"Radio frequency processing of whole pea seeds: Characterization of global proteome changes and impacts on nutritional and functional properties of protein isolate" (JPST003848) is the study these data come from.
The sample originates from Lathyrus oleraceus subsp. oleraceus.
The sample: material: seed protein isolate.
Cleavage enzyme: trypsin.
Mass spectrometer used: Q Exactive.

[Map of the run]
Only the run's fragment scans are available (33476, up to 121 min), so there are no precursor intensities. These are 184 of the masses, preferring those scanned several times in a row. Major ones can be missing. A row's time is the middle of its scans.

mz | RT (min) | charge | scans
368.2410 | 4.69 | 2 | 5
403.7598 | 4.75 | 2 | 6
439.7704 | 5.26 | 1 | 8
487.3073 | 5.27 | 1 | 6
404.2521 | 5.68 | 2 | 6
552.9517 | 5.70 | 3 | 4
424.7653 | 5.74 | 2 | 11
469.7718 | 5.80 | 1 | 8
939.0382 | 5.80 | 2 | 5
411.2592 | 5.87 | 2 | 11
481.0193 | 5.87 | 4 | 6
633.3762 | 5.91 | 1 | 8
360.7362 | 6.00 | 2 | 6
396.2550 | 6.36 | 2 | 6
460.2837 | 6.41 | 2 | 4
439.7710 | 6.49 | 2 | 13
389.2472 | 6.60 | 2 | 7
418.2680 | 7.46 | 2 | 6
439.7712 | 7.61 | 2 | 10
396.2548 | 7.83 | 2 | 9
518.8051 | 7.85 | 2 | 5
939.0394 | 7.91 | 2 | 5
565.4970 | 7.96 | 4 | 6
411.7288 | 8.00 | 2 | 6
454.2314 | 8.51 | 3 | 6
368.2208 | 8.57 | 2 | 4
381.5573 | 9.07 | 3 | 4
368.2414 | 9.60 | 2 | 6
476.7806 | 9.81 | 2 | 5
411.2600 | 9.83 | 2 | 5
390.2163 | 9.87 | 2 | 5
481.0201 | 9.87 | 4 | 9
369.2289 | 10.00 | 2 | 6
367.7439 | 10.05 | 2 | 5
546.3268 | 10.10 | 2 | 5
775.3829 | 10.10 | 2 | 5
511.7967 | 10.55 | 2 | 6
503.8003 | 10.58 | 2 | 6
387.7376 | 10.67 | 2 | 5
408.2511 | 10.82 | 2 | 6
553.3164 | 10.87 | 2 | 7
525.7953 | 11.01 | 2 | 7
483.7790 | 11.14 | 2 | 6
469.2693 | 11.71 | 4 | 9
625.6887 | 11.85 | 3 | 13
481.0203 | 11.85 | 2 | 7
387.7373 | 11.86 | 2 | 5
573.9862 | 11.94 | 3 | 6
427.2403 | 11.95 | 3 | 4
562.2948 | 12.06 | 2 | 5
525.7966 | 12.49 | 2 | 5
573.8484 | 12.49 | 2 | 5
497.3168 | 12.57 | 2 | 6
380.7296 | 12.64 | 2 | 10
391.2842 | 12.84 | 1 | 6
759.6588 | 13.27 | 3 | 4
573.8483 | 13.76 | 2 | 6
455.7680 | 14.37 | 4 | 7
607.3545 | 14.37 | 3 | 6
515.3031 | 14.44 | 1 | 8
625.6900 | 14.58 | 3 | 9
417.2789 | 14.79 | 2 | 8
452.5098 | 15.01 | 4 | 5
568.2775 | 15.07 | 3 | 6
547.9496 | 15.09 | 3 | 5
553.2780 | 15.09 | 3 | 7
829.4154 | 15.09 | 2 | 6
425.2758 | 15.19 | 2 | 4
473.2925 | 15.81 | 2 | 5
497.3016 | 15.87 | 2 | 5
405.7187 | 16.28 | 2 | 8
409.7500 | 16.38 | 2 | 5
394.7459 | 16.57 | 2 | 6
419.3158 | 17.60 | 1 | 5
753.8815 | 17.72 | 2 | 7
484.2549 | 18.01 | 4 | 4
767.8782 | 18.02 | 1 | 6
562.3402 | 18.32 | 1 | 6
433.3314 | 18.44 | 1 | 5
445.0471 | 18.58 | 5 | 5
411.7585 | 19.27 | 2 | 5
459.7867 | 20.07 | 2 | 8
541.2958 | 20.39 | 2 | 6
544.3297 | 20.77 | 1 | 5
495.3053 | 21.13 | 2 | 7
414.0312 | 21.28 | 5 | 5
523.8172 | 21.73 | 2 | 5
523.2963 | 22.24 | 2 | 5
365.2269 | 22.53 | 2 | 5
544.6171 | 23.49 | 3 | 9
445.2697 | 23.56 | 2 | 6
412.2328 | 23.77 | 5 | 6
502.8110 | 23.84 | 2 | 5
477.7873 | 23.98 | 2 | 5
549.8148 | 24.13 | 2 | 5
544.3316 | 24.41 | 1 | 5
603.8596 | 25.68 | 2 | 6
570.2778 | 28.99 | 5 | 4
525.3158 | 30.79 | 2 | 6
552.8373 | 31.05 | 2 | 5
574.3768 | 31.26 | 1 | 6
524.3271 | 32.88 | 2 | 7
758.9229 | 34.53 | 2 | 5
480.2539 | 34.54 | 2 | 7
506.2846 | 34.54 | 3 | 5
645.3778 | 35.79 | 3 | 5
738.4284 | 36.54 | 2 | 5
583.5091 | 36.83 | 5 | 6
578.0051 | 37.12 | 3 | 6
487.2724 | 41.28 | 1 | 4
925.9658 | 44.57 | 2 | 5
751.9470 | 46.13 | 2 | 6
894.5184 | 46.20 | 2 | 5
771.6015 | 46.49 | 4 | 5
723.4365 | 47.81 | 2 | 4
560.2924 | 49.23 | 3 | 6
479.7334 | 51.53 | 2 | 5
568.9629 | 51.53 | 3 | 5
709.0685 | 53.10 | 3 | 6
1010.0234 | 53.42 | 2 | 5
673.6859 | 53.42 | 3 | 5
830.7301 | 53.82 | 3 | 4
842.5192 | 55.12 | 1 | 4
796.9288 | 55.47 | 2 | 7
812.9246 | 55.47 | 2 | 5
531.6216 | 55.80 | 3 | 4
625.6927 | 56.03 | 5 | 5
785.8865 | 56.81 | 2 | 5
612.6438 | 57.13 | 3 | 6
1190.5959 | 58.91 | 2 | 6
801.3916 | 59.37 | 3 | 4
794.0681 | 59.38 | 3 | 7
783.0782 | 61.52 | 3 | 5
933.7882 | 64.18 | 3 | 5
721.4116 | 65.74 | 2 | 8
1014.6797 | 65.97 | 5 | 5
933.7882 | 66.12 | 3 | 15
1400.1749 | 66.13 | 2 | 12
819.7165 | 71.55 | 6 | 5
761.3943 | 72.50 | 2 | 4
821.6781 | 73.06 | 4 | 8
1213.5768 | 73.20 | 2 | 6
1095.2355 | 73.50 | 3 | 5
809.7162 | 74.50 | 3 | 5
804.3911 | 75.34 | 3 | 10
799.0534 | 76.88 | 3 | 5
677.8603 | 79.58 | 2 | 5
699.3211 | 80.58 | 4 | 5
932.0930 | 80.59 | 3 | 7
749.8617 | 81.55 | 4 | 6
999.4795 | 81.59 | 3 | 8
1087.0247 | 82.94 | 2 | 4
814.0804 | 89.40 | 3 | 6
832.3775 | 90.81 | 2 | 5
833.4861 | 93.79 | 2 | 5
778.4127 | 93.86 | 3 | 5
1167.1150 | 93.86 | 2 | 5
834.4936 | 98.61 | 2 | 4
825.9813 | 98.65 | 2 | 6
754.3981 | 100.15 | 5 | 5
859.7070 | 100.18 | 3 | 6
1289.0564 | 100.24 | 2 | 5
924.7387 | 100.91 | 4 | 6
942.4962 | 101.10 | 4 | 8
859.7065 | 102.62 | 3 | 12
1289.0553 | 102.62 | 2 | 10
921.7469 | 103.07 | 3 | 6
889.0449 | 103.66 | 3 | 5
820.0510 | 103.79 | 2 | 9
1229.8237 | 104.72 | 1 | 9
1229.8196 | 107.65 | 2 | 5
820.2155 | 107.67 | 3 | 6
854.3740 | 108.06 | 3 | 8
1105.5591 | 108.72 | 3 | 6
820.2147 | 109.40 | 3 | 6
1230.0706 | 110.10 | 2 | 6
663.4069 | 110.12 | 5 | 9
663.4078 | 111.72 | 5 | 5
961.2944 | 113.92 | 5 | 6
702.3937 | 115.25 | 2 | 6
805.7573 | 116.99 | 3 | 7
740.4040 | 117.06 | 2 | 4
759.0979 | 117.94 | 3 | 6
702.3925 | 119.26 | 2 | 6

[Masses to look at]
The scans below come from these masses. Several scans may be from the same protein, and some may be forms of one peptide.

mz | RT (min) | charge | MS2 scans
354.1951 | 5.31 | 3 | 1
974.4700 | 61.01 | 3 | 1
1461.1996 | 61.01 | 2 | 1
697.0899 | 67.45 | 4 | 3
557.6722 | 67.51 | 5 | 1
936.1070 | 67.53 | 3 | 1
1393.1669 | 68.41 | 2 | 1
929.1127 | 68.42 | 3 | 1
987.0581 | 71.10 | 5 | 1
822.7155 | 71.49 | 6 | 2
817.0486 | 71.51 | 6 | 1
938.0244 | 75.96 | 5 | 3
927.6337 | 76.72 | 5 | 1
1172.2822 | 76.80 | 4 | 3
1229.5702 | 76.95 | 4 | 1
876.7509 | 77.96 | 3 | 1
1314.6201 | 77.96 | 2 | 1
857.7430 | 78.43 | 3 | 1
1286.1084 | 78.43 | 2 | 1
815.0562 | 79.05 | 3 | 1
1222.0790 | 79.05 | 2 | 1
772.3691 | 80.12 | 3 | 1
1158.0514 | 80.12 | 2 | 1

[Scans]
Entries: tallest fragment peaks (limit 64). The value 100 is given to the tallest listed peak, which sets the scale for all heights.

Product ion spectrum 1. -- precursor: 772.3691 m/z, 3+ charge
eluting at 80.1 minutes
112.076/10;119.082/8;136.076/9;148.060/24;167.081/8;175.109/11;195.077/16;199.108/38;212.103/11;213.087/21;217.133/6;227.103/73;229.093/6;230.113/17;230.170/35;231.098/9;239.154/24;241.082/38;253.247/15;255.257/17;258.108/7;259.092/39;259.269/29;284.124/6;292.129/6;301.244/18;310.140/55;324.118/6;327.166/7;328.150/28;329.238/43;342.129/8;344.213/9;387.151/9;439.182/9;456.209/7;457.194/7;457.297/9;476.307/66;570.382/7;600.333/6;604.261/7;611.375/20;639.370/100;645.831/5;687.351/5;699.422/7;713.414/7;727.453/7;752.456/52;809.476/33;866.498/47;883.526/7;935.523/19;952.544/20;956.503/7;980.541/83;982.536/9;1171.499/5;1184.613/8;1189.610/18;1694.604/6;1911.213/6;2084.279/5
Best match: [+229.1629]-VFYLGGNPETEFPETQEE
Est. probability: 90%
Source protein: Legumin J (LEGJ, P05692) (or a close relative)
Interpreted peaks: 148.060 y1, 329.238 b1, 476.307 b2, 639.370 b3, 752.456 b4, 809.476 b5, 866.498 b6, 980.541 b7, 259.092 y2-H2O, 387.151 y3-H2O, 1189.610 b9-NH3, 301.244 a1, 611.375 a3, 952.544 a7, 199.108 int. PE-CO, 212.103 int. NP, 213.087 int. ET-H2O, 227.103 int. PE, 229.093 int. GGN, 230.113 int. TQ, 231.098 int. ET, 258.108 int. QE, 310.140 int. PET-H2O, 328.150 int. PET, 456.209 int. PETQ, 457.194 int. PETE, 604.261 int. PETEF, 136.076 imm(Y), 230.170 cleaved tag

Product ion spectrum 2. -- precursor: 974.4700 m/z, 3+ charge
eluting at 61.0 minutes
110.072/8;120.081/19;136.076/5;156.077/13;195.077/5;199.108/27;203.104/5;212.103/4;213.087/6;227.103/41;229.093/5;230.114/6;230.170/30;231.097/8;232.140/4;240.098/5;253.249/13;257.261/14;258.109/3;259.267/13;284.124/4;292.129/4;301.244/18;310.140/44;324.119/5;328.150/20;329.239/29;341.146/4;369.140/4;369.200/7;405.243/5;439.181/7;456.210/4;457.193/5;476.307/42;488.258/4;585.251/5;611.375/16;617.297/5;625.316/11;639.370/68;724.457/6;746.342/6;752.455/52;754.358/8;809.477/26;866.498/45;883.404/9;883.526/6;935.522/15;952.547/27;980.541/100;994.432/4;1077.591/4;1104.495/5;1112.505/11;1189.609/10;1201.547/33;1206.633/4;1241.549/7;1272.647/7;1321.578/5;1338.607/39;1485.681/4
Relative to scan 1, this peptide measures about 606.30 Da heavier. The peaks in common include that scan's b1, b2, b3, b4, b5, b6 and b7. Shifted by that mass: that scan's y1 to 754.358 (y6 here).
Best match: [+229.1629]-VFYLGGNPETEFPETQEEQQGRH
Est. probability: 99%
Source protein: Legumin J (LEGJ, P05692) (or a close relative)
Interpreted peaks: 156.077 y1, 369.200 y3, 625.316 y5, 754.358 y6, 883.404 y7, 1112.505 y9, 1241.549 y10, 1338.607 y11, 1485.681 y12, 329.239 b1, 476.307 b2, 639.370 b3, 752.455 b4, 809.477 b5, 866.498 b6, 980.541 b7, 1077.591 b8, 1206.633 b9, 994.432 y8-NH3, 1321.578 y11-NH3, 1189.609 b9-NH3, 301.244 a1, 611.375 a3, 724.457 a4, 952.547 a7, 199.108 int. PE-CO, 203.104 int. ET-CO, 212.103 int. NP, 213.087 int. ET-H2O, 227.103 int. PE, 229.093 int. GGN, 230.114 int. TQ, 231.097 int. ET, 240.098 int. QE-H2O, 258.109 int. QE, 310.140 int. PET-H2O, 328.150 int. PET, 341.146 int. NPE, 456.210 int. PETQ, 457.193 int. PETE, 585.251 int. PETQE, 110.072 imm(H), 120.081 imm(F), 136.076 imm(Y), 230.170 cleaved tag

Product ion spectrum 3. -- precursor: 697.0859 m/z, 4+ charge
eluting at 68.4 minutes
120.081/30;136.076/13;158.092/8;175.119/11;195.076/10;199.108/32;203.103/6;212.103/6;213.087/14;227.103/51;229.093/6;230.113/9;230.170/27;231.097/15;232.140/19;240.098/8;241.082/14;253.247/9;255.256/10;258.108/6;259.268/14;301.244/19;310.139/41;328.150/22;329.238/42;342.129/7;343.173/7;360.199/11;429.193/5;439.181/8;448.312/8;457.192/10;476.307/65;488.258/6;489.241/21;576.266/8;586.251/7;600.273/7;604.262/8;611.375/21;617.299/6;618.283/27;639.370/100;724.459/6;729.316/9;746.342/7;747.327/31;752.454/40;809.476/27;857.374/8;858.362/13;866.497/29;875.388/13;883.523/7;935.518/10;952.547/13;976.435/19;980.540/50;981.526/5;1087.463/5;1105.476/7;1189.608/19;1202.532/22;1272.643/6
Against scan 2, this peptide measures about 136.07 Da lighter. Recurring here: scan 2's b1, b2, b3, b4, b5, b6 and b7. Moved by the same mass: scan 2's y5 to 489.241 (y4 here), y6 to 618.283 (y5 here), y7 to 747.327 (y6 here), y9 to 976.435 (y8 here), y10 to 1105.476 (y9 here).
Best match: [+229.1629]-VFYLGGNPETEFPETQEEQ[+0.9840]QGR
Est. probability: 95%
Source protein: Legumin J (LEGJ, P05692) (or a close relative)
Interpreted peaks: 175.119 y1, 232.140 y2, 360.199 y3, 489.241 y4, 618.283 y5, 747.327 y6, 875.388 y7, 976.435 y8, 1105.476 y9, 1202.532 y10, 329.238 b1, 476.307 b2, 639.370 b3, 752.454 b4, 809.476 b5, 866.497 b6, 980.540 b7, 158.092 y1-NH3, 343.173 y3-NH3, 600.273 y5-H2O, 729.316 y6-H2O, 857.374 y7-H2O, 858.362 y7-NH3, 429.193 y7-H2O++, 1087.463 y9-H2O, 1189.608 b9-NH3, 301.244 a1, 448.312 a2, 611.375 a3, 724.459 a4, 952.547 a7, 199.108 int. PE-CO, 203.103 int. ET-CO, 212.103 int. NP, 213.087 int. ET-H2O, 227.103 int. PE, 229.093 int. GGN, 230.113 int. TQ, 231.097 int. ET, 240.098 int. QE-H2O, 258.108 int. QE, 310.139 int. PET-H2O, 328.150 int. PET, 457.192 int. PETE, 604.262 int. PETEF, 120.081 imm(F), 136.076 imm(Y), 230.170 cleaved tag

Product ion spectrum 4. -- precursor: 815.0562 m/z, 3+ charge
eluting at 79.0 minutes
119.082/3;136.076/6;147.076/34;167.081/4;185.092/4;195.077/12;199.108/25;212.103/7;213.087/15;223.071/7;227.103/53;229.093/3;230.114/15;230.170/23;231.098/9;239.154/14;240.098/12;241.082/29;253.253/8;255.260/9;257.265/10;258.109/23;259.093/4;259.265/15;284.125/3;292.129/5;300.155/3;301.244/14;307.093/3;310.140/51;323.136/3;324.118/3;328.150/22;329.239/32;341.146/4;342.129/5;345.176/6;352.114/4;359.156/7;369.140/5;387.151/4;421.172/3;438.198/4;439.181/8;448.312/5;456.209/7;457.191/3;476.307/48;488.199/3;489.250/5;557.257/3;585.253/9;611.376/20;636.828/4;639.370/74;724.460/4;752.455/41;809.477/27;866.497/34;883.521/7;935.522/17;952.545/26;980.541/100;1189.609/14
Compared with scan 1, the neutral mass is about 128.06 Da heavier. Shared peaks include that scan's b1, b2, b3, b4, b5, b6 and b7.
Best match: [+229.1629]-VFYLGGNPETEFPETQEEQ
Est. probability: 90%
Source protein: Legumin J (LEGJ, P05692) (or a close relative)
Interpreted peaks: 147.076 y1, 329.239 b1, 476.307 b2, 639.370 b3, 752.455 b4, 809.477 b5, 866.497 b6, 980.541 b7, 258.109 y2-H2O, 259.093 y2-NH3, 387.151 y3-H2O, 1189.609 b9-NH3, 301.244 a1, 448.312 a2, 611.376 a3, 724.460 a4, 952.545 a7, 199.108 int. PE-CO, 212.103 int. NP, 213.087 int. ET-H2O, 227.103 int. PE, 229.093 int. GGN, 230.114 int. TQ, 231.098 int. ET, 310.140 int. PET-H2O, 323.136 int. NPE-H2O, 328.150 int. PET, 341.146 int. NPE, 359.156 int. ETQ, 456.209 int. PETQ, 457.191 int. PETE, 488.199 int. ETQE, 585.253 int. PETQE, 136.076 imm(Y), 230.170 cleaved tag

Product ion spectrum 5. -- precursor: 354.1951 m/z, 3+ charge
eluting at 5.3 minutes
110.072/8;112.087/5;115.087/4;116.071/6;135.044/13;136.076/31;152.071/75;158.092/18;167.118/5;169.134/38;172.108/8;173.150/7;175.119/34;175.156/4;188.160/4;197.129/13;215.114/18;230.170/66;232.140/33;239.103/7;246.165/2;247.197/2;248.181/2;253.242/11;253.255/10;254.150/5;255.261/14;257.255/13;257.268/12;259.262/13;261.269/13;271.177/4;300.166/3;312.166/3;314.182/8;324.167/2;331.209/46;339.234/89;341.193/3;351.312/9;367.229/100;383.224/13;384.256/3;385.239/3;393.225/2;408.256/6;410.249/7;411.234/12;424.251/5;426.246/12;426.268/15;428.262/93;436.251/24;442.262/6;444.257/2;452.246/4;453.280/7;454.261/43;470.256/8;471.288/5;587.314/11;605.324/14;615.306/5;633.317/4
Best match: [+229.1629]-H[+15.9949]SYPVGR
Est. probability: 70%
Source protein: Legumin J (LEGJ, P05692) (or a close relative), if the peptide is right
Interpreted peaks: 175.119 y1, 232.140 y2, 331.209 y3, 428.262 y4, 383.224 b1, 470.256 b2, 633.317 b3, 158.092 y1-NH3, 215.114 y2-NH3, 314.182 y3-NH3, 410.249 y4-H2O, 411.234 y4-NH3, 452.246 b2-H2O, 615.306 b3-H2O, 442.262 a2, 605.324 a3, 254.150 int. PVG, 110.072 imm(H), 112.087 imm(R-NH3), 136.076 imm(Y), 230.170 cleaved tag

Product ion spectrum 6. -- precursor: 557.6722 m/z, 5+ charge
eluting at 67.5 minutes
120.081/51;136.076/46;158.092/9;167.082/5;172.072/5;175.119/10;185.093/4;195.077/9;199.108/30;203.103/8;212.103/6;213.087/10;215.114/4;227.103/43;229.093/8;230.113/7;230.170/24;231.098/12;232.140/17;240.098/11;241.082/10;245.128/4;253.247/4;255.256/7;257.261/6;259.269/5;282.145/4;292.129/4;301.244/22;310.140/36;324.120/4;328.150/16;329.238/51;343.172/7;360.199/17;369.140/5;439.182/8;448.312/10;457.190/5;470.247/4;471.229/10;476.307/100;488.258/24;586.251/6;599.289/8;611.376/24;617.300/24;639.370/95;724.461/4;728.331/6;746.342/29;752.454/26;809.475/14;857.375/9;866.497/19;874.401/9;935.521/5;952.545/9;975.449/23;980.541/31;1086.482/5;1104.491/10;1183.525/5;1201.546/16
Against scan 3, this peptide measures about 0.99 Da lighter. Recurring here: scan 3's b3, b4, b5, b6, b7, y1, y2 and y3. Moved by the same mass: that scan's y4 to 488.258, y5 to 617.300, y6 to 746.342, y7 to 874.401, y8 to 975.449.
Best match: [+229.1629]-VFYLGGNPETEFPETQEEQQGR
Est. probability: 99%
Source protein: Legumin J (LEGJ, P05692) (or a close relative)
Interpreted peaks: 175.119 y1, 232.140 y2, 360.199 y3, 488.258 y4, 617.300 y5, 746.342 y6, 874.401 y7, 975.449 y8, 1104.491 y9, 1201.546 y10, 329.238 b1, 476.307 b2, 639.370 b3, 752.454 b4, 809.475 b5, 866.497 b6, 980.541 b7, 158.092 y1-NH3, 215.114 y2-NH3, 343.172 y3-NH3, 470.247 y4-H2O, 471.229 y4-NH3, 599.289 y5-H2O, 728.331 y6-H2O, 857.375 y7-NH3, 1086.482 y9-H2O, 1183.525 y10-H2O, 301.244 a1, 448.312 a2, 611.376 a3, 724.461 a4, 952.545 a7, 172.072 int. GN, 199.108 int. PE-CO, 203.103 int. ET-CO, 212.103 int. NP, 213.087 int. ET-H2O, 227.103 int. PE, 229.093 int. GGN, 230.113 int. TQ, 231.098 int. ET, 245.128 int. FP, 310.140 int. PET-H2O, 328.150 int. PET, 457.190 int. PETE, 120.081 imm(F), 136.076 imm(Y), 230.170 cleaved tag

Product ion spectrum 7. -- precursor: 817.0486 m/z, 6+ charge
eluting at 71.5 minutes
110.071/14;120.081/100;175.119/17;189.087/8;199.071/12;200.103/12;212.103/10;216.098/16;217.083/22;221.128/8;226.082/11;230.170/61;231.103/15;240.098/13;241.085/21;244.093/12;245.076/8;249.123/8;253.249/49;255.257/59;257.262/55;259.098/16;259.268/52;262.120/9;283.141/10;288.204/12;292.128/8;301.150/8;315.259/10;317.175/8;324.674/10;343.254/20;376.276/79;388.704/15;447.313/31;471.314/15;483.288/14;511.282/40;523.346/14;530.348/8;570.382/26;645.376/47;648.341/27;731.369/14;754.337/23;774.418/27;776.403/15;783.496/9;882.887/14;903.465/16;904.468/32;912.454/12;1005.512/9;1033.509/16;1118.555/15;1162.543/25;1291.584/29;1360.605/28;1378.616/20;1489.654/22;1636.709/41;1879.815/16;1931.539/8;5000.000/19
Best match: [+229.1629]-SGHHQQEEESEEQNEGNSVLSGFSSEFLAQTFNTEEDT[-18.0106]AK[+229.1629]
Est. probability: 35%
Source protein: Legumin J (LEGJ, P05692), if the peptide is right
Interpreted peaks: 376.276 y1, 447.313 y2, 530.348 y3, 645.376 y4, 774.418 y5, 903.465 y6, 1118.555 y8, 511.282 b3, 648.341 b4, 324.674 b4++, 776.403 b5, 388.704 b5++, 904.468 b6, 1033.509 b7, 1162.543 b8, 1291.584 b9, 1378.616 b10, 754.337 b11++, 1636.709 b12, 882.887 b13++, 1360.605 b10-H2O, 1489.654 b11-H2O, 483.288 a3, 1005.512 a7, 189.087 int. ES-CO, 199.071 int. DT[-18.0106], 200.103 int. AQ, 216.098 int. NT, 217.083 int. ES, 221.128 int. TF-CO, 226.082 int. NE-H2O, 244.093 int. NE, 245.076 int. ED, 249.123 int. TF, 262.120 int. FN, 283.141 int. NSV-H2O, 292.128 int. SGF, 301.150 int. NSV, 110.071 imm(H), 120.081 imm(F), 230.170 cleaved tag

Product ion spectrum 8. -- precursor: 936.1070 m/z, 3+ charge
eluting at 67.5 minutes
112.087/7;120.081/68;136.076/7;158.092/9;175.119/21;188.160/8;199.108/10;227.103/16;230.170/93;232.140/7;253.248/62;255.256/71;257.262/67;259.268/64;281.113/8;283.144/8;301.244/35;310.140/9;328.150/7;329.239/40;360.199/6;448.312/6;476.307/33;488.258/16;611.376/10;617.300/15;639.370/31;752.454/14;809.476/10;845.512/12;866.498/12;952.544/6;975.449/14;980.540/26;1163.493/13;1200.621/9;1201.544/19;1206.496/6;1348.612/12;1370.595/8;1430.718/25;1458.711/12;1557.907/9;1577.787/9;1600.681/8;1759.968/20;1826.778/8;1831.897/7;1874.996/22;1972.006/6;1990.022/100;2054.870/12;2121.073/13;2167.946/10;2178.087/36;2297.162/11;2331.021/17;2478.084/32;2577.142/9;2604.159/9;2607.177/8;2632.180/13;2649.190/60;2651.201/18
Compared with scan 6, the neutral mass is about 21.97 Da heavier. The peaks in common include scan 6's b7, y1, y2, y3, y4, y5, y8 and y10.
Best match: [+229.1629]-VFYLGGNPETEFPETQEEQQGR with a sodium ion in place of a proton (+21.982 Da); the site is not settled
Est. probability: 90%
Source protein: Legumin J (LEGJ, P05692) (or a close relative)
Interpreted peaks: 175.119 y1, 232.140 y2, 360.199 y3, 488.258 y4, 617.300 y5, 975.449 y8, 1201.544 y10, 1348.612 y11, 1826.778 y15, 2054.870 y18, 2167.946 y19, 2331.021 y20, 2478.084 y21, 329.239 b1, 476.307 b2, 639.370 b3, 752.454 b4, 809.476 b5, 866.498 b6, 980.540 b7, 1458.711 b11, 2632.180 b21, 158.092 y1-NH3, 301.244 a1, 448.312 a2, 611.376 a3, 952.544 a7, 1430.718 a11, 310.140 int. PET-H2O, 328.150 int. PET, 112.087 imm(R-NH3), 120.081 imm(F), 136.076 imm(Y), 230.170 cleaved tag

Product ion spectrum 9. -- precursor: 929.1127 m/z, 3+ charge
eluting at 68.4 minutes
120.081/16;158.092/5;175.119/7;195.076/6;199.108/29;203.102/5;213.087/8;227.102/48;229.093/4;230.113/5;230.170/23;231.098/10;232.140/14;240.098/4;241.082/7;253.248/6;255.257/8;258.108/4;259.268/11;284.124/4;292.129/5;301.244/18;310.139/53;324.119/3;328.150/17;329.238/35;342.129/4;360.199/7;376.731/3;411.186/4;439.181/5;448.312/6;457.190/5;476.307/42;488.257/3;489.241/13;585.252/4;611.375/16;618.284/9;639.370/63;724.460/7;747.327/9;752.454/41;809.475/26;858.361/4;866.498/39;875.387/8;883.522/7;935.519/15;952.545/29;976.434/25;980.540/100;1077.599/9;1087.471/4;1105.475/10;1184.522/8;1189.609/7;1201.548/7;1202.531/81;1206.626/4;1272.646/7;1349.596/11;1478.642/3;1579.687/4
Same neutral mass as scan 3, at another charge and at about the same time. Shared peaks include scan 3's y3, y4, y5, y6, y7, y8, y9 and y10.
Best match: [+229.1629]-VFYLGGNPETEFPETQEEQ[+0.9840]QGR
Est. probability: 85%
Not ruled out: [+229.1629]-VFYLGGNPETEFPETQEEQQ[+0.9840]GR (prob. 10%)
Source protein: Legumin J (LEGJ, P05692) (or a close relative)
Interpreted peaks (best match): 175.119 y1, 232.140 y2, 360.199 y3, 489.241 y4, 618.284 y5, 747.327 y6, 875.387 y7, 976.434 y8, 1105.475 y9, 1202.531 y10, 1349.596 y11, 1478.642 y12, 1579.687 y13, 329.238 b1, 476.307 b2, 639.370 b3, 752.454 b4, 809.475 b5, 866.498 b6, 980.540 b7, 1077.599 b8, 1206.626 b9, 158.092 y1-NH3, 858.361 y7-NH3, 1087.471 y9-H2O, 1184.522 y10-H2O, 1189.609 b9-NH3, 301.244 a1, 448.312 a2, 611.375 a3, 724.460 a4, 952.545 a7, 199.108 int. PE-CO, 203.102 int. ET-CO, 213.087 int. ET-H2O, 227.102 int. PE, 229.093 int. GGN, 230.113 int. TQ, 231.098 int. ET, 240.098 int. QE-H2O, 258.108 int. QE, 310.139 int. PET-H2O, 328.150 int. PET, 457.190 int. PETE, 585.252 int. PETQE, 120.081 imm(F), 230.170 cleaved tag

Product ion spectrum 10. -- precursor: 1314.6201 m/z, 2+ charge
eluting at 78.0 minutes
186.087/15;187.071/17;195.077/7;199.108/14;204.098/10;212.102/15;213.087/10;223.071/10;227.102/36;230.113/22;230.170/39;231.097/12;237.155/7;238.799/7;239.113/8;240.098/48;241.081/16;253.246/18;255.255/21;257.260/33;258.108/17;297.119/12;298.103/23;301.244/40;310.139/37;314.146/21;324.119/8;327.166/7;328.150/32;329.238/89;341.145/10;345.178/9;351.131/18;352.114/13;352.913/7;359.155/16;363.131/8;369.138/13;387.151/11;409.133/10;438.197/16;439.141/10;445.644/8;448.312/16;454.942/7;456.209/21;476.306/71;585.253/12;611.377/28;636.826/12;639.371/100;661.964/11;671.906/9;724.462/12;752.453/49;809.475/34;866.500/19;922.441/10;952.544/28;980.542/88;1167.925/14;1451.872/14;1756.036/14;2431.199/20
Against scan 6, this peptide measures about 156.10 Da lighter. Recurring here: scan 6's b1, b2, b3, b4, b5, b6 and b7. Moved by the same mass: scan 6's y3 to 204.098 (y2 here).
Best match: [+229.1629]-VFYLGGNPETEFPETQEEQQG
Est. probability: 90%
Source protein: Legumin J (LEGJ, P05692) (or a close relative)
Interpreted peaks: 204.098 y2, 329.238 b1, 476.306 b2, 639.371 b3, 752.453 b4, 809.475 b5, 866.500 b6, 980.542 b7, 186.087 y2-H2O, 187.071 y2-NH3, 314.146 y3-H2O, 301.244 a1, 448.312 a2, 611.377 a3, 724.462 a4, 952.544 a7, 199.108 int. PE-CO, 212.102 int. NP, 213.087 int. ET-H2O, 227.102 int. PE, 230.113 int. TQ, 231.097 int. ET, 240.098 int. QE-H2O, 258.108 int. QE, 310.139 int. PET-H2O, 328.150 int. PET, 341.145 int. NPE, 359.155 int. ETQ, 369.138 int. QEE-H2O, 387.151 int. QEE, 456.209 int. PETQ, 585.253 int. PETQE, 230.170 cleaved tag

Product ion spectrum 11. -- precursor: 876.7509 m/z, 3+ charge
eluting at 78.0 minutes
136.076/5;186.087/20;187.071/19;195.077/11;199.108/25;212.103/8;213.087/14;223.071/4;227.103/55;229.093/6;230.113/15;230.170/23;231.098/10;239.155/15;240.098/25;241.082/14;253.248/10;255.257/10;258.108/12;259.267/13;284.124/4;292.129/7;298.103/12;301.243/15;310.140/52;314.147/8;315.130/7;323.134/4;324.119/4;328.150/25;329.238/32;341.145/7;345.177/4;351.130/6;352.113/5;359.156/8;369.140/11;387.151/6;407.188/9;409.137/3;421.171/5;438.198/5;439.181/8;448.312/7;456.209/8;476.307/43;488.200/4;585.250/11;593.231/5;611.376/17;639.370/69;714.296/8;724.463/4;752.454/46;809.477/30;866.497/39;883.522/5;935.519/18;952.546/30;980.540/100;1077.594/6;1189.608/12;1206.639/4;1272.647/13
Same neutral mass as scan 10, in a different charge state and at about the same time. The peaks in common include scan 10's b1, b2, b3, b4, b5, b6 and b7.
Best match: [+229.1629]-VFYLGGNPETEFPETQEEQQG
Est. probability: 90%
Source protein: Legumin J (LEGJ, P05692) (or a close relative)
Interpreted peaks: 329.238 b1, 476.307 b2, 639.370 b3, 752.454 b4, 809.477 b5, 866.497 b6, 980.540 b7, 1077.594 b8, 1206.639 b9, 186.087 y2-H2O, 187.071 y2-NH3, 314.147 y3-H2O, 315.130 y3-NH3, 1189.608 b9-NH3, 301.243 a1, 448.312 a2, 611.376 a3, 724.463 a4, 952.546 a7, 199.108 int. PE-CO, 212.103 int. NP, 213.087 int. ET-H2O, 227.103 int. PE, 229.093 int. GGN, 230.113 int. TQ, 231.098 int. ET, 240.098 int. QE-H2O, 258.108 int. QE, 310.140 int. PET-H2O, 323.134 int. NPE-H2O, 328.150 int. PET, 341.145 int. NPE, 359.156 int. ETQ, 369.140 int. QEE-H2O, 387.151 int. QEE, 456.209 int. PETQ, 488.200 int. ETQE, 585.250 int. PETQE, 714.296 int. PETQEE, 136.076 imm(Y), 230.170 cleaved tag

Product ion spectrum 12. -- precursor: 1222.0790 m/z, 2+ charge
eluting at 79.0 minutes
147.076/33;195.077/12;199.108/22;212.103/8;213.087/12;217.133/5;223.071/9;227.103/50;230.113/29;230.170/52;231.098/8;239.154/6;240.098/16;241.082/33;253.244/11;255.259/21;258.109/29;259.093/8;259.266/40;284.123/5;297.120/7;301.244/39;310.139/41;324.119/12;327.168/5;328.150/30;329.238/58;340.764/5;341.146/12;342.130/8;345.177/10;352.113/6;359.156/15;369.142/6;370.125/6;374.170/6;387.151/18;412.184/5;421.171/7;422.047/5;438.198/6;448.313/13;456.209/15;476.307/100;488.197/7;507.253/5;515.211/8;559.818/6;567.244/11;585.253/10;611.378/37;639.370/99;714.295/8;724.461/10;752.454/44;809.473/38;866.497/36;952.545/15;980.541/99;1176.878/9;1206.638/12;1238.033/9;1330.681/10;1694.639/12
Same neutral mass as scan 4, at another charge and at about the same time. Shared peaks include scan 4's b1, b2, b3, b4, b5, b6, b7 and y1.
Best match: [+229.1629]-VFYLGGNPETEFPETQEEQ
Est. probability: 99%
Source protein: Legumin J (LEGJ, P05692) (or a close relative)
Interpreted peaks: 147.076 y1, 329.238 b1, 476.307 b2, 639.370 b3, 752.454 b4, 809.473 b5, 866.497 b6, 980.541 b7, 1206.638 b9, 258.109 y2-H2O, 259.093 y2-NH3, 387.151 y3-H2O, 515.211 y4-H2O, 301.244 a1, 448.313 a2, 611.378 a3, 724.461 a4, 952.545 a7, 199.108 int. PE-CO, 212.103 int. NP, 213.087 int. ET-H2O, 227.103 int. PE, 230.113 int. TQ, 231.098 int. ET, 310.139 int. PET-H2O, 328.150 int. PET, 341.146 int. NPE, 359.156 int. ETQ, 374.170 int. EFP, 456.209 int. PETQ, 488.197 int. ETQE, 585.253 int. PETQE, 714.295 int. PETQEE, 230.170 cleaved tag

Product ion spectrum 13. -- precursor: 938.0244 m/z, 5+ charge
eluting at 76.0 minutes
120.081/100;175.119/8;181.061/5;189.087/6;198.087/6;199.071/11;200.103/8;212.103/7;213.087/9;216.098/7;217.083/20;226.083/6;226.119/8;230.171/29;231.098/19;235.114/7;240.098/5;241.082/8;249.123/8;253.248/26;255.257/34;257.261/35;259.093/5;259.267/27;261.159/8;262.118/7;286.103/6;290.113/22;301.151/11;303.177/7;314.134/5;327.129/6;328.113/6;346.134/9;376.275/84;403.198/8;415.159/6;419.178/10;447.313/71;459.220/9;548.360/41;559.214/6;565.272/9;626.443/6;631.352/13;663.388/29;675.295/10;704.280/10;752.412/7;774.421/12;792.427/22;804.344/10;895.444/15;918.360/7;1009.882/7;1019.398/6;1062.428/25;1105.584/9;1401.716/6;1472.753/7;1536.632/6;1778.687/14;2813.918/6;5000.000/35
Best match: SGHHQQEEESEEQNEGNSVLSGFSSEFLAQTFNTEEDTAK[+229.1629]
Est. probability: 90%
Source protein: Legumin J (LEGJ, P05692)
Interpreted peaks: 376.275 y1, 447.313 y2, 548.360 y3, 663.388 y4, 792.427 y5, 419.178 b4, 675.295 b6, 804.344 b7, 1062.428 b9, 704.280 b12++, 1778.687 b15, 918.360 b16++, 774.421 y5-H2O, 1009.882 b18-H2O++, 189.087 int. ES-CO, 198.087 int. NT-H2O, 199.071 int. ES-H2O, 200.103 int. AQ, 213.087 int. TE-H2O, 216.098 int. NT, 217.083 int. ES, 231.098 int. TE, 241.082 int. EE-H2O, 249.123 int. TF, 259.093 int. EE, 261.159 int. FL, 262.118 int. FN, 301.151 int. NSV, 415.159 int. NEGN, 120.081 imm(F), 230.171 cleaved tag

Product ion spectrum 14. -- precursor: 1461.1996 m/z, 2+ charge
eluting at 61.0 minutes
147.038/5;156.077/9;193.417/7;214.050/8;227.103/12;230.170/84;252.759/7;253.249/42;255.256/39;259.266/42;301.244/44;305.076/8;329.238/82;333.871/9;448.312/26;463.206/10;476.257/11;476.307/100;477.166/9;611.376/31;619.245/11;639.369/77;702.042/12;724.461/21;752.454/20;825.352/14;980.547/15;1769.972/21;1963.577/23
Same neutral mass as scan 2, in a different charge state and at about the same time. Recurring here: that scan's b1, b2, b3, b4, b7 and y1.
Best match: [+229.1629]-VFYLGGNPETEFPETQEEQQGRH
Est. probability: 90%
Source protein: Legumin J (LEGJ, P05692) (or a close relative)
Interpreted peaks: 156.077 y1, 329.238 b1, 476.307 b2, 639.369 b3, 752.454 b4, 980.547 b7, 301.244 a1, 448.312 a2, 611.376 a3, 724.461 a4, 227.103 int. PE, 230.170 cleaved tag

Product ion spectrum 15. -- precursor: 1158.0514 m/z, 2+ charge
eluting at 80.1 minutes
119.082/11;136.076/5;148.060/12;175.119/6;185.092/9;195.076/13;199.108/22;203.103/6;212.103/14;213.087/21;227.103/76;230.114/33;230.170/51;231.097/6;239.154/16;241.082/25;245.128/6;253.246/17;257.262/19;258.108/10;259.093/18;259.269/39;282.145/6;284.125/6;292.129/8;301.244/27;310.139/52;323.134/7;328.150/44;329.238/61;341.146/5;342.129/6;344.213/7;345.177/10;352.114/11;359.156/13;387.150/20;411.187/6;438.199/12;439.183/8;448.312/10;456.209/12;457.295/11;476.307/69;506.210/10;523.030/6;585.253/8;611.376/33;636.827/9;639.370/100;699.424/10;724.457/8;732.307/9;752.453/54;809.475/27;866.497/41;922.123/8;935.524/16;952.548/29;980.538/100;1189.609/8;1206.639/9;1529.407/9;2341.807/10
Same neutral mass as scan 1, in a different charge state and at about the same time. Shared peaks include that scan's b1, b2, b3, b4, b5, b6, b7 and y1.
Best match: [+229.1629]-VFYLGGNPETEFPETQEE
Est. probability: 99%
Source protein: Legumin J (LEGJ, P05692) (or a close relative)
Interpreted peaks: 148.060 y1, 506.210 y4, 732.307 y6, 329.238 b1, 476.307 b2, 639.370 b3, 752.453 b4, 809.475 b5, 866.497 b6, 980.538 b7, 1206.639 b9, 259.093 y2-H2O, 387.150 y3-H2O, 1189.609 b9-NH3, 301.244 a1, 448.312 a2, 611.376 a3, 724.457 a4, 952.548 a7, 199.108 int. PE-CO, 203.103 int. ET-CO, 212.103 int. NP, 213.087 int. ET-H2O, 227.103 int. PE, 230.114 int. TQ, 231.097 int. ET, 245.128 int. FP, 258.108 int. QE, 310.139 int. PET-H2O, 323.134 int. NPE-H2O, 328.150 int. PET, 341.146 int. NPE, 359.156 int. ETQ, 456.209 int. PETQ, 585.253 int. PETQE, 136.076 imm(Y), 230.170 cleaved tag

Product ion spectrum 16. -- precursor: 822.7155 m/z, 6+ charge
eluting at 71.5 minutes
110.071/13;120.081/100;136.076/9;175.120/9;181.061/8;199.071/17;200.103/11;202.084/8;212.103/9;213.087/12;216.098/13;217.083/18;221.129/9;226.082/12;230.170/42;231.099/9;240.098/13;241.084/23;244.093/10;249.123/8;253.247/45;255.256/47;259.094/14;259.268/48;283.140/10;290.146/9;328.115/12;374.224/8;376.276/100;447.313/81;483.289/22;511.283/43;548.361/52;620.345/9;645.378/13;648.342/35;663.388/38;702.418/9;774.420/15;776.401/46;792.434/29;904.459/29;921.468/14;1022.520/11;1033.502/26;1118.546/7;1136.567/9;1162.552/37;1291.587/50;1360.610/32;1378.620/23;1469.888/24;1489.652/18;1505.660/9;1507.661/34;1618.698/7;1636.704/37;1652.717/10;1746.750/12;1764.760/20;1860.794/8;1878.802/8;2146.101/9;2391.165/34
Best match: no peptide assigned

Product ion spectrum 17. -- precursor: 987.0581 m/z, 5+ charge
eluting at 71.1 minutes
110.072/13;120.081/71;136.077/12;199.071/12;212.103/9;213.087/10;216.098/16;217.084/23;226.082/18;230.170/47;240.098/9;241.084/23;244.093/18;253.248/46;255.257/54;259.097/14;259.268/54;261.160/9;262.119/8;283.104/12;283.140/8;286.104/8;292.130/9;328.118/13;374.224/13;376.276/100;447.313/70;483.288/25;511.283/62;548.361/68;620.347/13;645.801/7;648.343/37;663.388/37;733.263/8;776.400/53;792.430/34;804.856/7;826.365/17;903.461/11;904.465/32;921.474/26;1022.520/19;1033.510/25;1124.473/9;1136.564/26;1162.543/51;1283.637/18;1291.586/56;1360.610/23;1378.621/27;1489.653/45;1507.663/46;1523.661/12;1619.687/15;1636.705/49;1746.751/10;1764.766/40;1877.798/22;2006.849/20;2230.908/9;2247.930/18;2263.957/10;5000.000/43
Best match: unidentified

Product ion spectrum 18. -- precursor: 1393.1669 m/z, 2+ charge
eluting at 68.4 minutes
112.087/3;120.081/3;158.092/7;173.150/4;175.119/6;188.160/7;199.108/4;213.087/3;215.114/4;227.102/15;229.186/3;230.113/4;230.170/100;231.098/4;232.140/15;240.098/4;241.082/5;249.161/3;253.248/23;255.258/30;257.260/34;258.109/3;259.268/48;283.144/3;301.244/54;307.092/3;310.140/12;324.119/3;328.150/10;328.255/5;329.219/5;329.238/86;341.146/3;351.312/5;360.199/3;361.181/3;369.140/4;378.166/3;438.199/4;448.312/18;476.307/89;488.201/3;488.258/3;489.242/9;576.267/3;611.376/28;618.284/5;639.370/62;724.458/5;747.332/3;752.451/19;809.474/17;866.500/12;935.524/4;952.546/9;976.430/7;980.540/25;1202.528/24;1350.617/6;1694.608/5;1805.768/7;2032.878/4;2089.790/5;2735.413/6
Same neutral mass as scan 9, in a different charge state and at about the same time. A modification may sit on another residue here, which would move the fragments between the two sites. The peaks in common include that scan's b7, y1, y2, y4, y5, y6, y8 and y10.
Best match: [+229.1629]-VFYLGGNPETEFPETQEEQQ[+0.9840]GR
Est. probability: 60%
Not ruled out: [+229.1629]-VFYLGGNPETEFPETQEEQ[+0.9840]QGR (prob. 35%)
Source protein: Legumin J (LEGJ, P05692) (or a close relative)
Interpreted peaks (best match): 175.119 y1, 232.140 y2, 361.181 y3, 489.242 y4, 618.284 y5, 747.332 y6, 976.430 y8, 1202.528 y10, 1805.768 y15, 329.238 b1, 476.307 b2, 639.370 b3, 752.451 b4, 809.474 b5, 866.500 b6, 980.540 b7, 158.092 y1-NH3, 215.114 y2-NH3, 301.244 a1, 448.312 a2, 611.376 a3, 724.458 a4, 952.546 a7, 199.108 int. PE-CO, 213.087 int. ET-H2O, 227.102 int. PE, 230.113 int. TQ, 231.098 int. ET, 240.098 int. QE-H2O, 258.109 int. QE, 310.140 int. PET-H2O, 328.150 int. PET, 341.146 int. NPE, 378.166 int. TEF, 488.201 int. ETQE, 112.087 imm(R-NH3), 120.081 imm(F), 230.170 cleaved tag

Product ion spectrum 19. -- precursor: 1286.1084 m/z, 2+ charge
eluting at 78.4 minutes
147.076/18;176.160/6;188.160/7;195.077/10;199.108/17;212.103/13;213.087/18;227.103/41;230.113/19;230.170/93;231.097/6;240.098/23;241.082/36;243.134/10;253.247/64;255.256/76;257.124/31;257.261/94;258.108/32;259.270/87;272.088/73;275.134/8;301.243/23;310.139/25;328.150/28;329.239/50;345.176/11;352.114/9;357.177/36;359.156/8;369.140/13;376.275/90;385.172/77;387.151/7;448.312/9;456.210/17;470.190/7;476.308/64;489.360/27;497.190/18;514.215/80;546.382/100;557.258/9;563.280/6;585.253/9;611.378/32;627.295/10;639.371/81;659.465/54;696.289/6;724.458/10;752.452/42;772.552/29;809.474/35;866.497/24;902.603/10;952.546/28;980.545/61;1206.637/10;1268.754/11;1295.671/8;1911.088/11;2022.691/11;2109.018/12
Against scan 10, this peptide measures about 57.02 Da lighter. Shared peaks include scan 10's b1, b2, b3, b4, b5, b6 and b7. Moved by the same mass: scan 10's y2 to 147.076 (y1 here).
Best match: [+229.1629]-VFYLGGNPETEFPETQEEQQ
Est. probability: 99%
Source protein: Legumin J (LEGJ, P05692) (or a close relative)
Interpreted peaks: 147.076 y1, 275.134 y2, 329.239 b1, 476.308 b2, 639.371 b3, 752.452 b4, 809.474 b5, 866.497 b6, 980.545 b7, 1206.637 b9, 257.124 y2-H2O, 258.108 y2-NH3, 387.151 y3-NH3, 301.243 a1, 448.312 a2, 611.378 a3, 724.458 a4, 952.546 a7, 310.139 int. PET-H2O, 328.150 int. PET, 359.156 int. ETQ, 456.210 int. PETQ, 585.253 int. PETQE, 230.170 cleaved tag

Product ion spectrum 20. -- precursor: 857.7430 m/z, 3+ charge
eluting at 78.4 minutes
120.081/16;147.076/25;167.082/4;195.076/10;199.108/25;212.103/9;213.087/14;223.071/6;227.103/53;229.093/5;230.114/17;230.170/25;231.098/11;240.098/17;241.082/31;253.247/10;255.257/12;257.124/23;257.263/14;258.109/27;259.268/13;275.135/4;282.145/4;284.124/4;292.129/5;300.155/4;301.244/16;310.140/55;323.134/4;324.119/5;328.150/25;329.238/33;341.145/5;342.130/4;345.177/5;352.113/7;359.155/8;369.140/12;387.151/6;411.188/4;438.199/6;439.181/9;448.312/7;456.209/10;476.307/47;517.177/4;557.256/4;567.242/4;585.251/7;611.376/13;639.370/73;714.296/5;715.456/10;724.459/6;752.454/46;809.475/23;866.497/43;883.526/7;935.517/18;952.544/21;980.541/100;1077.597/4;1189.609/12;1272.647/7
Same neutral mass as scan 19, in a different charge state and at about the same time. Shared peaks include that scan's b2, b3, b4, b5, b6, b7, y1 and y2.
Best match: [+229.1629]-VFYLGGNPETEFPETQEEQQ
Est. probability: 99%
Source protein: Legumin J (LEGJ, P05692) (or a close relative)
Interpreted peaks: 147.076 y1, 275.135 y2, 329.238 b1, 476.307 b2, 639.370 b3, 752.454 b4, 809.475 b5, 866.497 b6, 980.541 b7, 1077.597 b8, 257.124 y2-H2O, 258.109 y2-NH3, 387.151 y3-NH3, 1189.609 b9-NH3, 301.244 a1, 448.312 a2, 611.376 a3, 724.459 a4, 952.544 a7, 199.108 int. PE-CO, 212.103 int. NP, 213.087 int. ET-H2O, 227.103 int. PE, 229.093 int. GGN, 230.114 int. TQ, 231.098 int. ET, 310.140 int. PET-H2O, 323.134 int. NPE-H2O, 328.150 int. PET, 341.145 int. NPE, 359.155 int. ETQ, 456.209 int. PETQ, 585.251 int. PETQE, 714.296 int. PETQEE, 120.081 imm(F), 230.170 cleaved tag

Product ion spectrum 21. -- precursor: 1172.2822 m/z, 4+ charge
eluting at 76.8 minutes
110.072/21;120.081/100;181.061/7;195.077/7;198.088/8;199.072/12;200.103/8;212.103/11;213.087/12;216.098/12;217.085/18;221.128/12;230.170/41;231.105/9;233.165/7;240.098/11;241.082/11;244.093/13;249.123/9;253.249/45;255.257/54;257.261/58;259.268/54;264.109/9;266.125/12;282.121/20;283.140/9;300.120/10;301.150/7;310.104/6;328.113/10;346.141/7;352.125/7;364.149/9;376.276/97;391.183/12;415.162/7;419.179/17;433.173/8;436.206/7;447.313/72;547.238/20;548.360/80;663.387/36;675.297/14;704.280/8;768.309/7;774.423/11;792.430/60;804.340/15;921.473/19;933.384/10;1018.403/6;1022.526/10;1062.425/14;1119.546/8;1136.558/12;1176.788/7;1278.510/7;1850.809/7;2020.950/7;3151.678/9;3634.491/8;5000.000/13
The same neutral mass as scan 13, in a different charge state. The peaks in common include scan 13's b7, b9, b12++, y1, y2, y3, y4 and y5.
Best match: SGHHQQEEESEEQNEGNSVLSGFSSEFLAQTFNTEEDTAK[+229.1629]
Est. probability: 90%
Source protein: Legumin J (LEGJ, P05692)
Interpreted peaks: 376.276 y1, 447.313 y2, 548.360 y3, 663.387 y4, 792.430 y5, 921.473 y6, 1022.526 y7, 1136.558 y8, 282.121 b3, 419.179 b4, 547.238 b5, 675.297 b6, 804.340 b7, 933.384 b8, 1062.425 b9, 1278.510 b11, 704.280 b12++, 768.309 b13++, 774.423 y5-H2O, 1119.546 y8-NH3, 264.109 b3-H2O, 391.183 a4, 198.088 int. NT-H2O, 200.103 int. AQ, 216.098 int. NT, 221.128 int. TF-CO, 244.093 int. NE, 249.123 int. TF, 266.125 int. HQ, 283.140 int. NSV-H2O, 301.150 int. NSV, 346.141 int. SEF-H2O, 364.149 int. SEF, 110.072 imm(H), 120.081 imm(F), 230.170 cleaved tag

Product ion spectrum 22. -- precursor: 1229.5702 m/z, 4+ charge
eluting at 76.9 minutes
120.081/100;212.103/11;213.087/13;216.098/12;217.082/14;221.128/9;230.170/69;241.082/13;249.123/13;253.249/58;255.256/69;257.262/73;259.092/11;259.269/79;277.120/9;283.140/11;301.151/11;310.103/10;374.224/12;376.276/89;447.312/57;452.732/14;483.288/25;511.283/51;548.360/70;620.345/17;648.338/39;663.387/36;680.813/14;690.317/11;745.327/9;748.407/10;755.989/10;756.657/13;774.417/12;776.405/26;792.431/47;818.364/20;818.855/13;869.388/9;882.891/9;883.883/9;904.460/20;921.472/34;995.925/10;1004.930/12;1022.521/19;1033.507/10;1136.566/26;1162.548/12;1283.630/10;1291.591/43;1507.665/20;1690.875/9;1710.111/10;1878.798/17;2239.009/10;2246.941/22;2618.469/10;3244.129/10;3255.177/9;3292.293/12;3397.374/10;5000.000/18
Against scan 21, the neutral mass is about 229.15 Da heavier. Shared peaks include scan 21's y1, y2, y3, y4, y5, y6, y7 and y8. Moved by the same mass: scan 21's b3 to 511.283, b4 to 648.338, b5 to 776.405, b6 to 904.460, b7 to 1033.507.
Best match: [+229.1629]-SGHHQQEEESEEQNEGNSVLSGFSSEFLAQTFNTEEDTAK[+229.1629]
Est. probability: 99%
Source protein: Legumin J (LEGJ, P05692)
Interpreted peaks: 376.276 y1, 447.312 y2, 548.360 y3, 663.387 y4, 792.431 y5, 921.472 y6, 1022.521 y7, 1136.566 y8, 1283.630 y9, 374.224 b2, 511.283 b3, 648.338 b4, 776.405 b5, 904.460 b6, 452.732 b6++, 1033.507 b7, 1162.548 b8, 1291.591 b9, 1507.665 b11, 818.855 b12++, 882.891 b13++, 1878.798 b14, 755.989 b18+++, 774.417 y5-H2O, 680.813 b10-H2O++, 745.327 b11-H2O++, 995.925 b15-NH3++, 483.288 a3, 620.345 a4, 748.407 a5, 216.098 int. NT, 217.082 int. ES, 221.128 int. TF-CO, 241.082 int. EE-H2O, 249.123 int. TF, 259.092 int. EE, 277.120 int. EF, 283.140 int. NSV-H2O, 301.151 int. NSV, 120.081 imm(F), 230.170 cleaved tag

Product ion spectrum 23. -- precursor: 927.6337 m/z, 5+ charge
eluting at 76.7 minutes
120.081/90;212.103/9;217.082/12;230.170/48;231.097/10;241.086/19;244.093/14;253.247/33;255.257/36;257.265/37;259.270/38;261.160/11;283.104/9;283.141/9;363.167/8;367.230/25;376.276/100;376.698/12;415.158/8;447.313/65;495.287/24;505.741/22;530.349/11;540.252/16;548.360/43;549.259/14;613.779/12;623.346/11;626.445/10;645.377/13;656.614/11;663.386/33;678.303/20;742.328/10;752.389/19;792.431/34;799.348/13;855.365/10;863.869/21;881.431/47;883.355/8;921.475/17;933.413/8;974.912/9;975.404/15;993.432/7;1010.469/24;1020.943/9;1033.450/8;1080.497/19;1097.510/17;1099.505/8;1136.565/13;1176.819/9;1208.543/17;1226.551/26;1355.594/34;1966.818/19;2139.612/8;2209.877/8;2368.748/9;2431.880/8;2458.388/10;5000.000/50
Relative to scan 13, this peptide measures about 51.95 Da lighter. Recurring here: that scan's y1, y2, y3, y4 and y5. Shifted by that mass, divided by the ion's charge: scan 13's b4 to 367.230 (b1 here), b6 to 623.346 (b3 here), b7 to 752.389 (b4 here), b9 to 1010.469 (b6 here), b12++ to 678.303 (b9++ here).
Best match: [+229.1629]-HQQEEESEEQNEGNSVLSGFSSEFLAQTFNTEEDTAK[+229.1629]
Est. probability: 99%
Source protein: Legumin J (LEGJ, P05692)
Interpreted peaks: 376.276 y1, 447.313 y2, 548.360 y3, 663.386 y4, 792.431 y5, 921.475 y6, 1136.565 y8, 367.230 b1, 495.287 b2, 623.346 b3, 752.389 b4, 376.698 b4++, 881.431 b5, 1010.469 b6, 505.741 b6++, 1097.510 b7, 549.259 b7++, 1226.551 b8, 613.779 b8++, 1355.594 b9, 678.303 b9++, 742.328 b10++, 799.348 b11++, 863.869 b12++, 530.349 y3-H2O, 645.377 y4-H2O, 540.252 b7-H2O++, 1208.543 b8-H2O, 855.365 b12-NH3++, 1966.818 b15-H2O, 1033.450 b16-H2O++, 217.082 int. ES, 231.097 int. TE, 244.093 int. NE, 261.160 int. FL, 363.167 int. TFN, 415.158 int. NEGN, 120.081 imm(F), 230.170 cleaved tag

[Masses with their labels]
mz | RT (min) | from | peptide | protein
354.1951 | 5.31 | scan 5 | [+229.1629]-H[+15.9949]SYPVGR (uncertain) | LEGJ (or a close relative), if the peptide is right
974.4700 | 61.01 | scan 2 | [+229.1629]-VFYLGGNPETEFPETQEEQQGRH | LEGJ (or a close relative)
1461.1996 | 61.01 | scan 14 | [+229.1629]-VFYLGGNPETEFPETQEEQQGRH | LEGJ (or a close relative)
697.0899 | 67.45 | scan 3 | [+229.1629]-VFYLGGNPETEFPETQEEQ[+0.9840]QGR | LEGJ (or a close relative)
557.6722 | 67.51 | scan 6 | [+229.1629]-VFYLGGNPETEFPETQEEQQGR | LEGJ (or a close relative)
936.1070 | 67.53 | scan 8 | [+229.1629]-VFYLGGNPETEFPETQEEQQGR, carrying a sodium ion in place of a proton (+21.982 Da) at an undetermined site | LEGJ (or a close relative)
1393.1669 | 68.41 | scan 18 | [+229.1629]-VFYLGGNPETEFPETQEEQQ[+0.9840]GR (site uncertain) | LEGJ (or a close relative)
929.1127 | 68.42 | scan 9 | [+229.1629]-VFYLGGNPETEFPETQEEQ[+0.9840]QGR (site uncertain) | LEGJ (or a close relative)
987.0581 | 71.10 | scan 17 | unassigned | -
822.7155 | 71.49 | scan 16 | unassigned | -
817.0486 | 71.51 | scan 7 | [+229.1629]-SGHHQQEEESEEQNEGNSVLSGFSSEFLAQTFNTEEDT[-18.0106]AK[+229.1629] (only a guess) | LEGJ, if the peptide is right
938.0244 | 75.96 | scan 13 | SGHHQQEEESEEQNEGNSVLSGFSSEFLAQTFNTEEDTAK[+229.1629] | LEGJ
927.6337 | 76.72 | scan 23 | [+229.1629]-HQQEEESEEQNEGNSVLSGFSSEFLAQTFNTEEDTAK[+229.1629] | LEGJ
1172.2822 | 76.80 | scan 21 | SGHHQQEEESEEQNEGNSVLSGFSSEFLAQTFNTEEDTAK[+229.1629] | LEGJ
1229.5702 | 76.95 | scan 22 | [+229.1629]-SGHHQQEEESEEQNEGNSVLSGFSSEFLAQTFNTEEDTAK[+229.1629] | LEGJ
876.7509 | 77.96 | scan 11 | [+229.1629]-VFYLGGNPETEFPETQEEQQG | LEGJ (or a close relative)
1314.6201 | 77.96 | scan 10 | [+229.1629]-VFYLGGNPETEFPETQEEQQG | LEGJ (or a close relative)
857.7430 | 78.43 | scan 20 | [+229.1629]-VFYLGGNPETEFPETQEEQQ | LEGJ (or a close relative)
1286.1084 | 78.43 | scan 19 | [+229.1629]-VFYLGGNPETEFPETQEEQQ | LEGJ (or a close relative)
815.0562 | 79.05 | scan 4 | [+229.1629]-VFYLGGNPETEFPETQEEQ | LEGJ (or a close relative)
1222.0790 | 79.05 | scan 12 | [+229.1629]-VFYLGGNPETEFPETQEEQ | LEGJ (or a close relative)
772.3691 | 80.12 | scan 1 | [+229.1629]-VFYLGGNPETEFPETQEE | LEGJ (or a close relative)
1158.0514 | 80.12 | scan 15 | [+229.1629]-VFYLGGNPETEFPETQEE | LEGJ (or a close relative)

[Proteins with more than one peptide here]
- Scans 1, 2, 3, 4, 6, 8, 9, 10, 11, 12, 13, 14, 15, 18, 19, 20, 21, 22 and 23: 8 peptides of Legumin J (LEGJ, P05692). These scans cover residues 184-206 and 218-257 of its 503 residues. 6 of the peptides could also come from a close relative. Scans 5 and 7 may belong here too.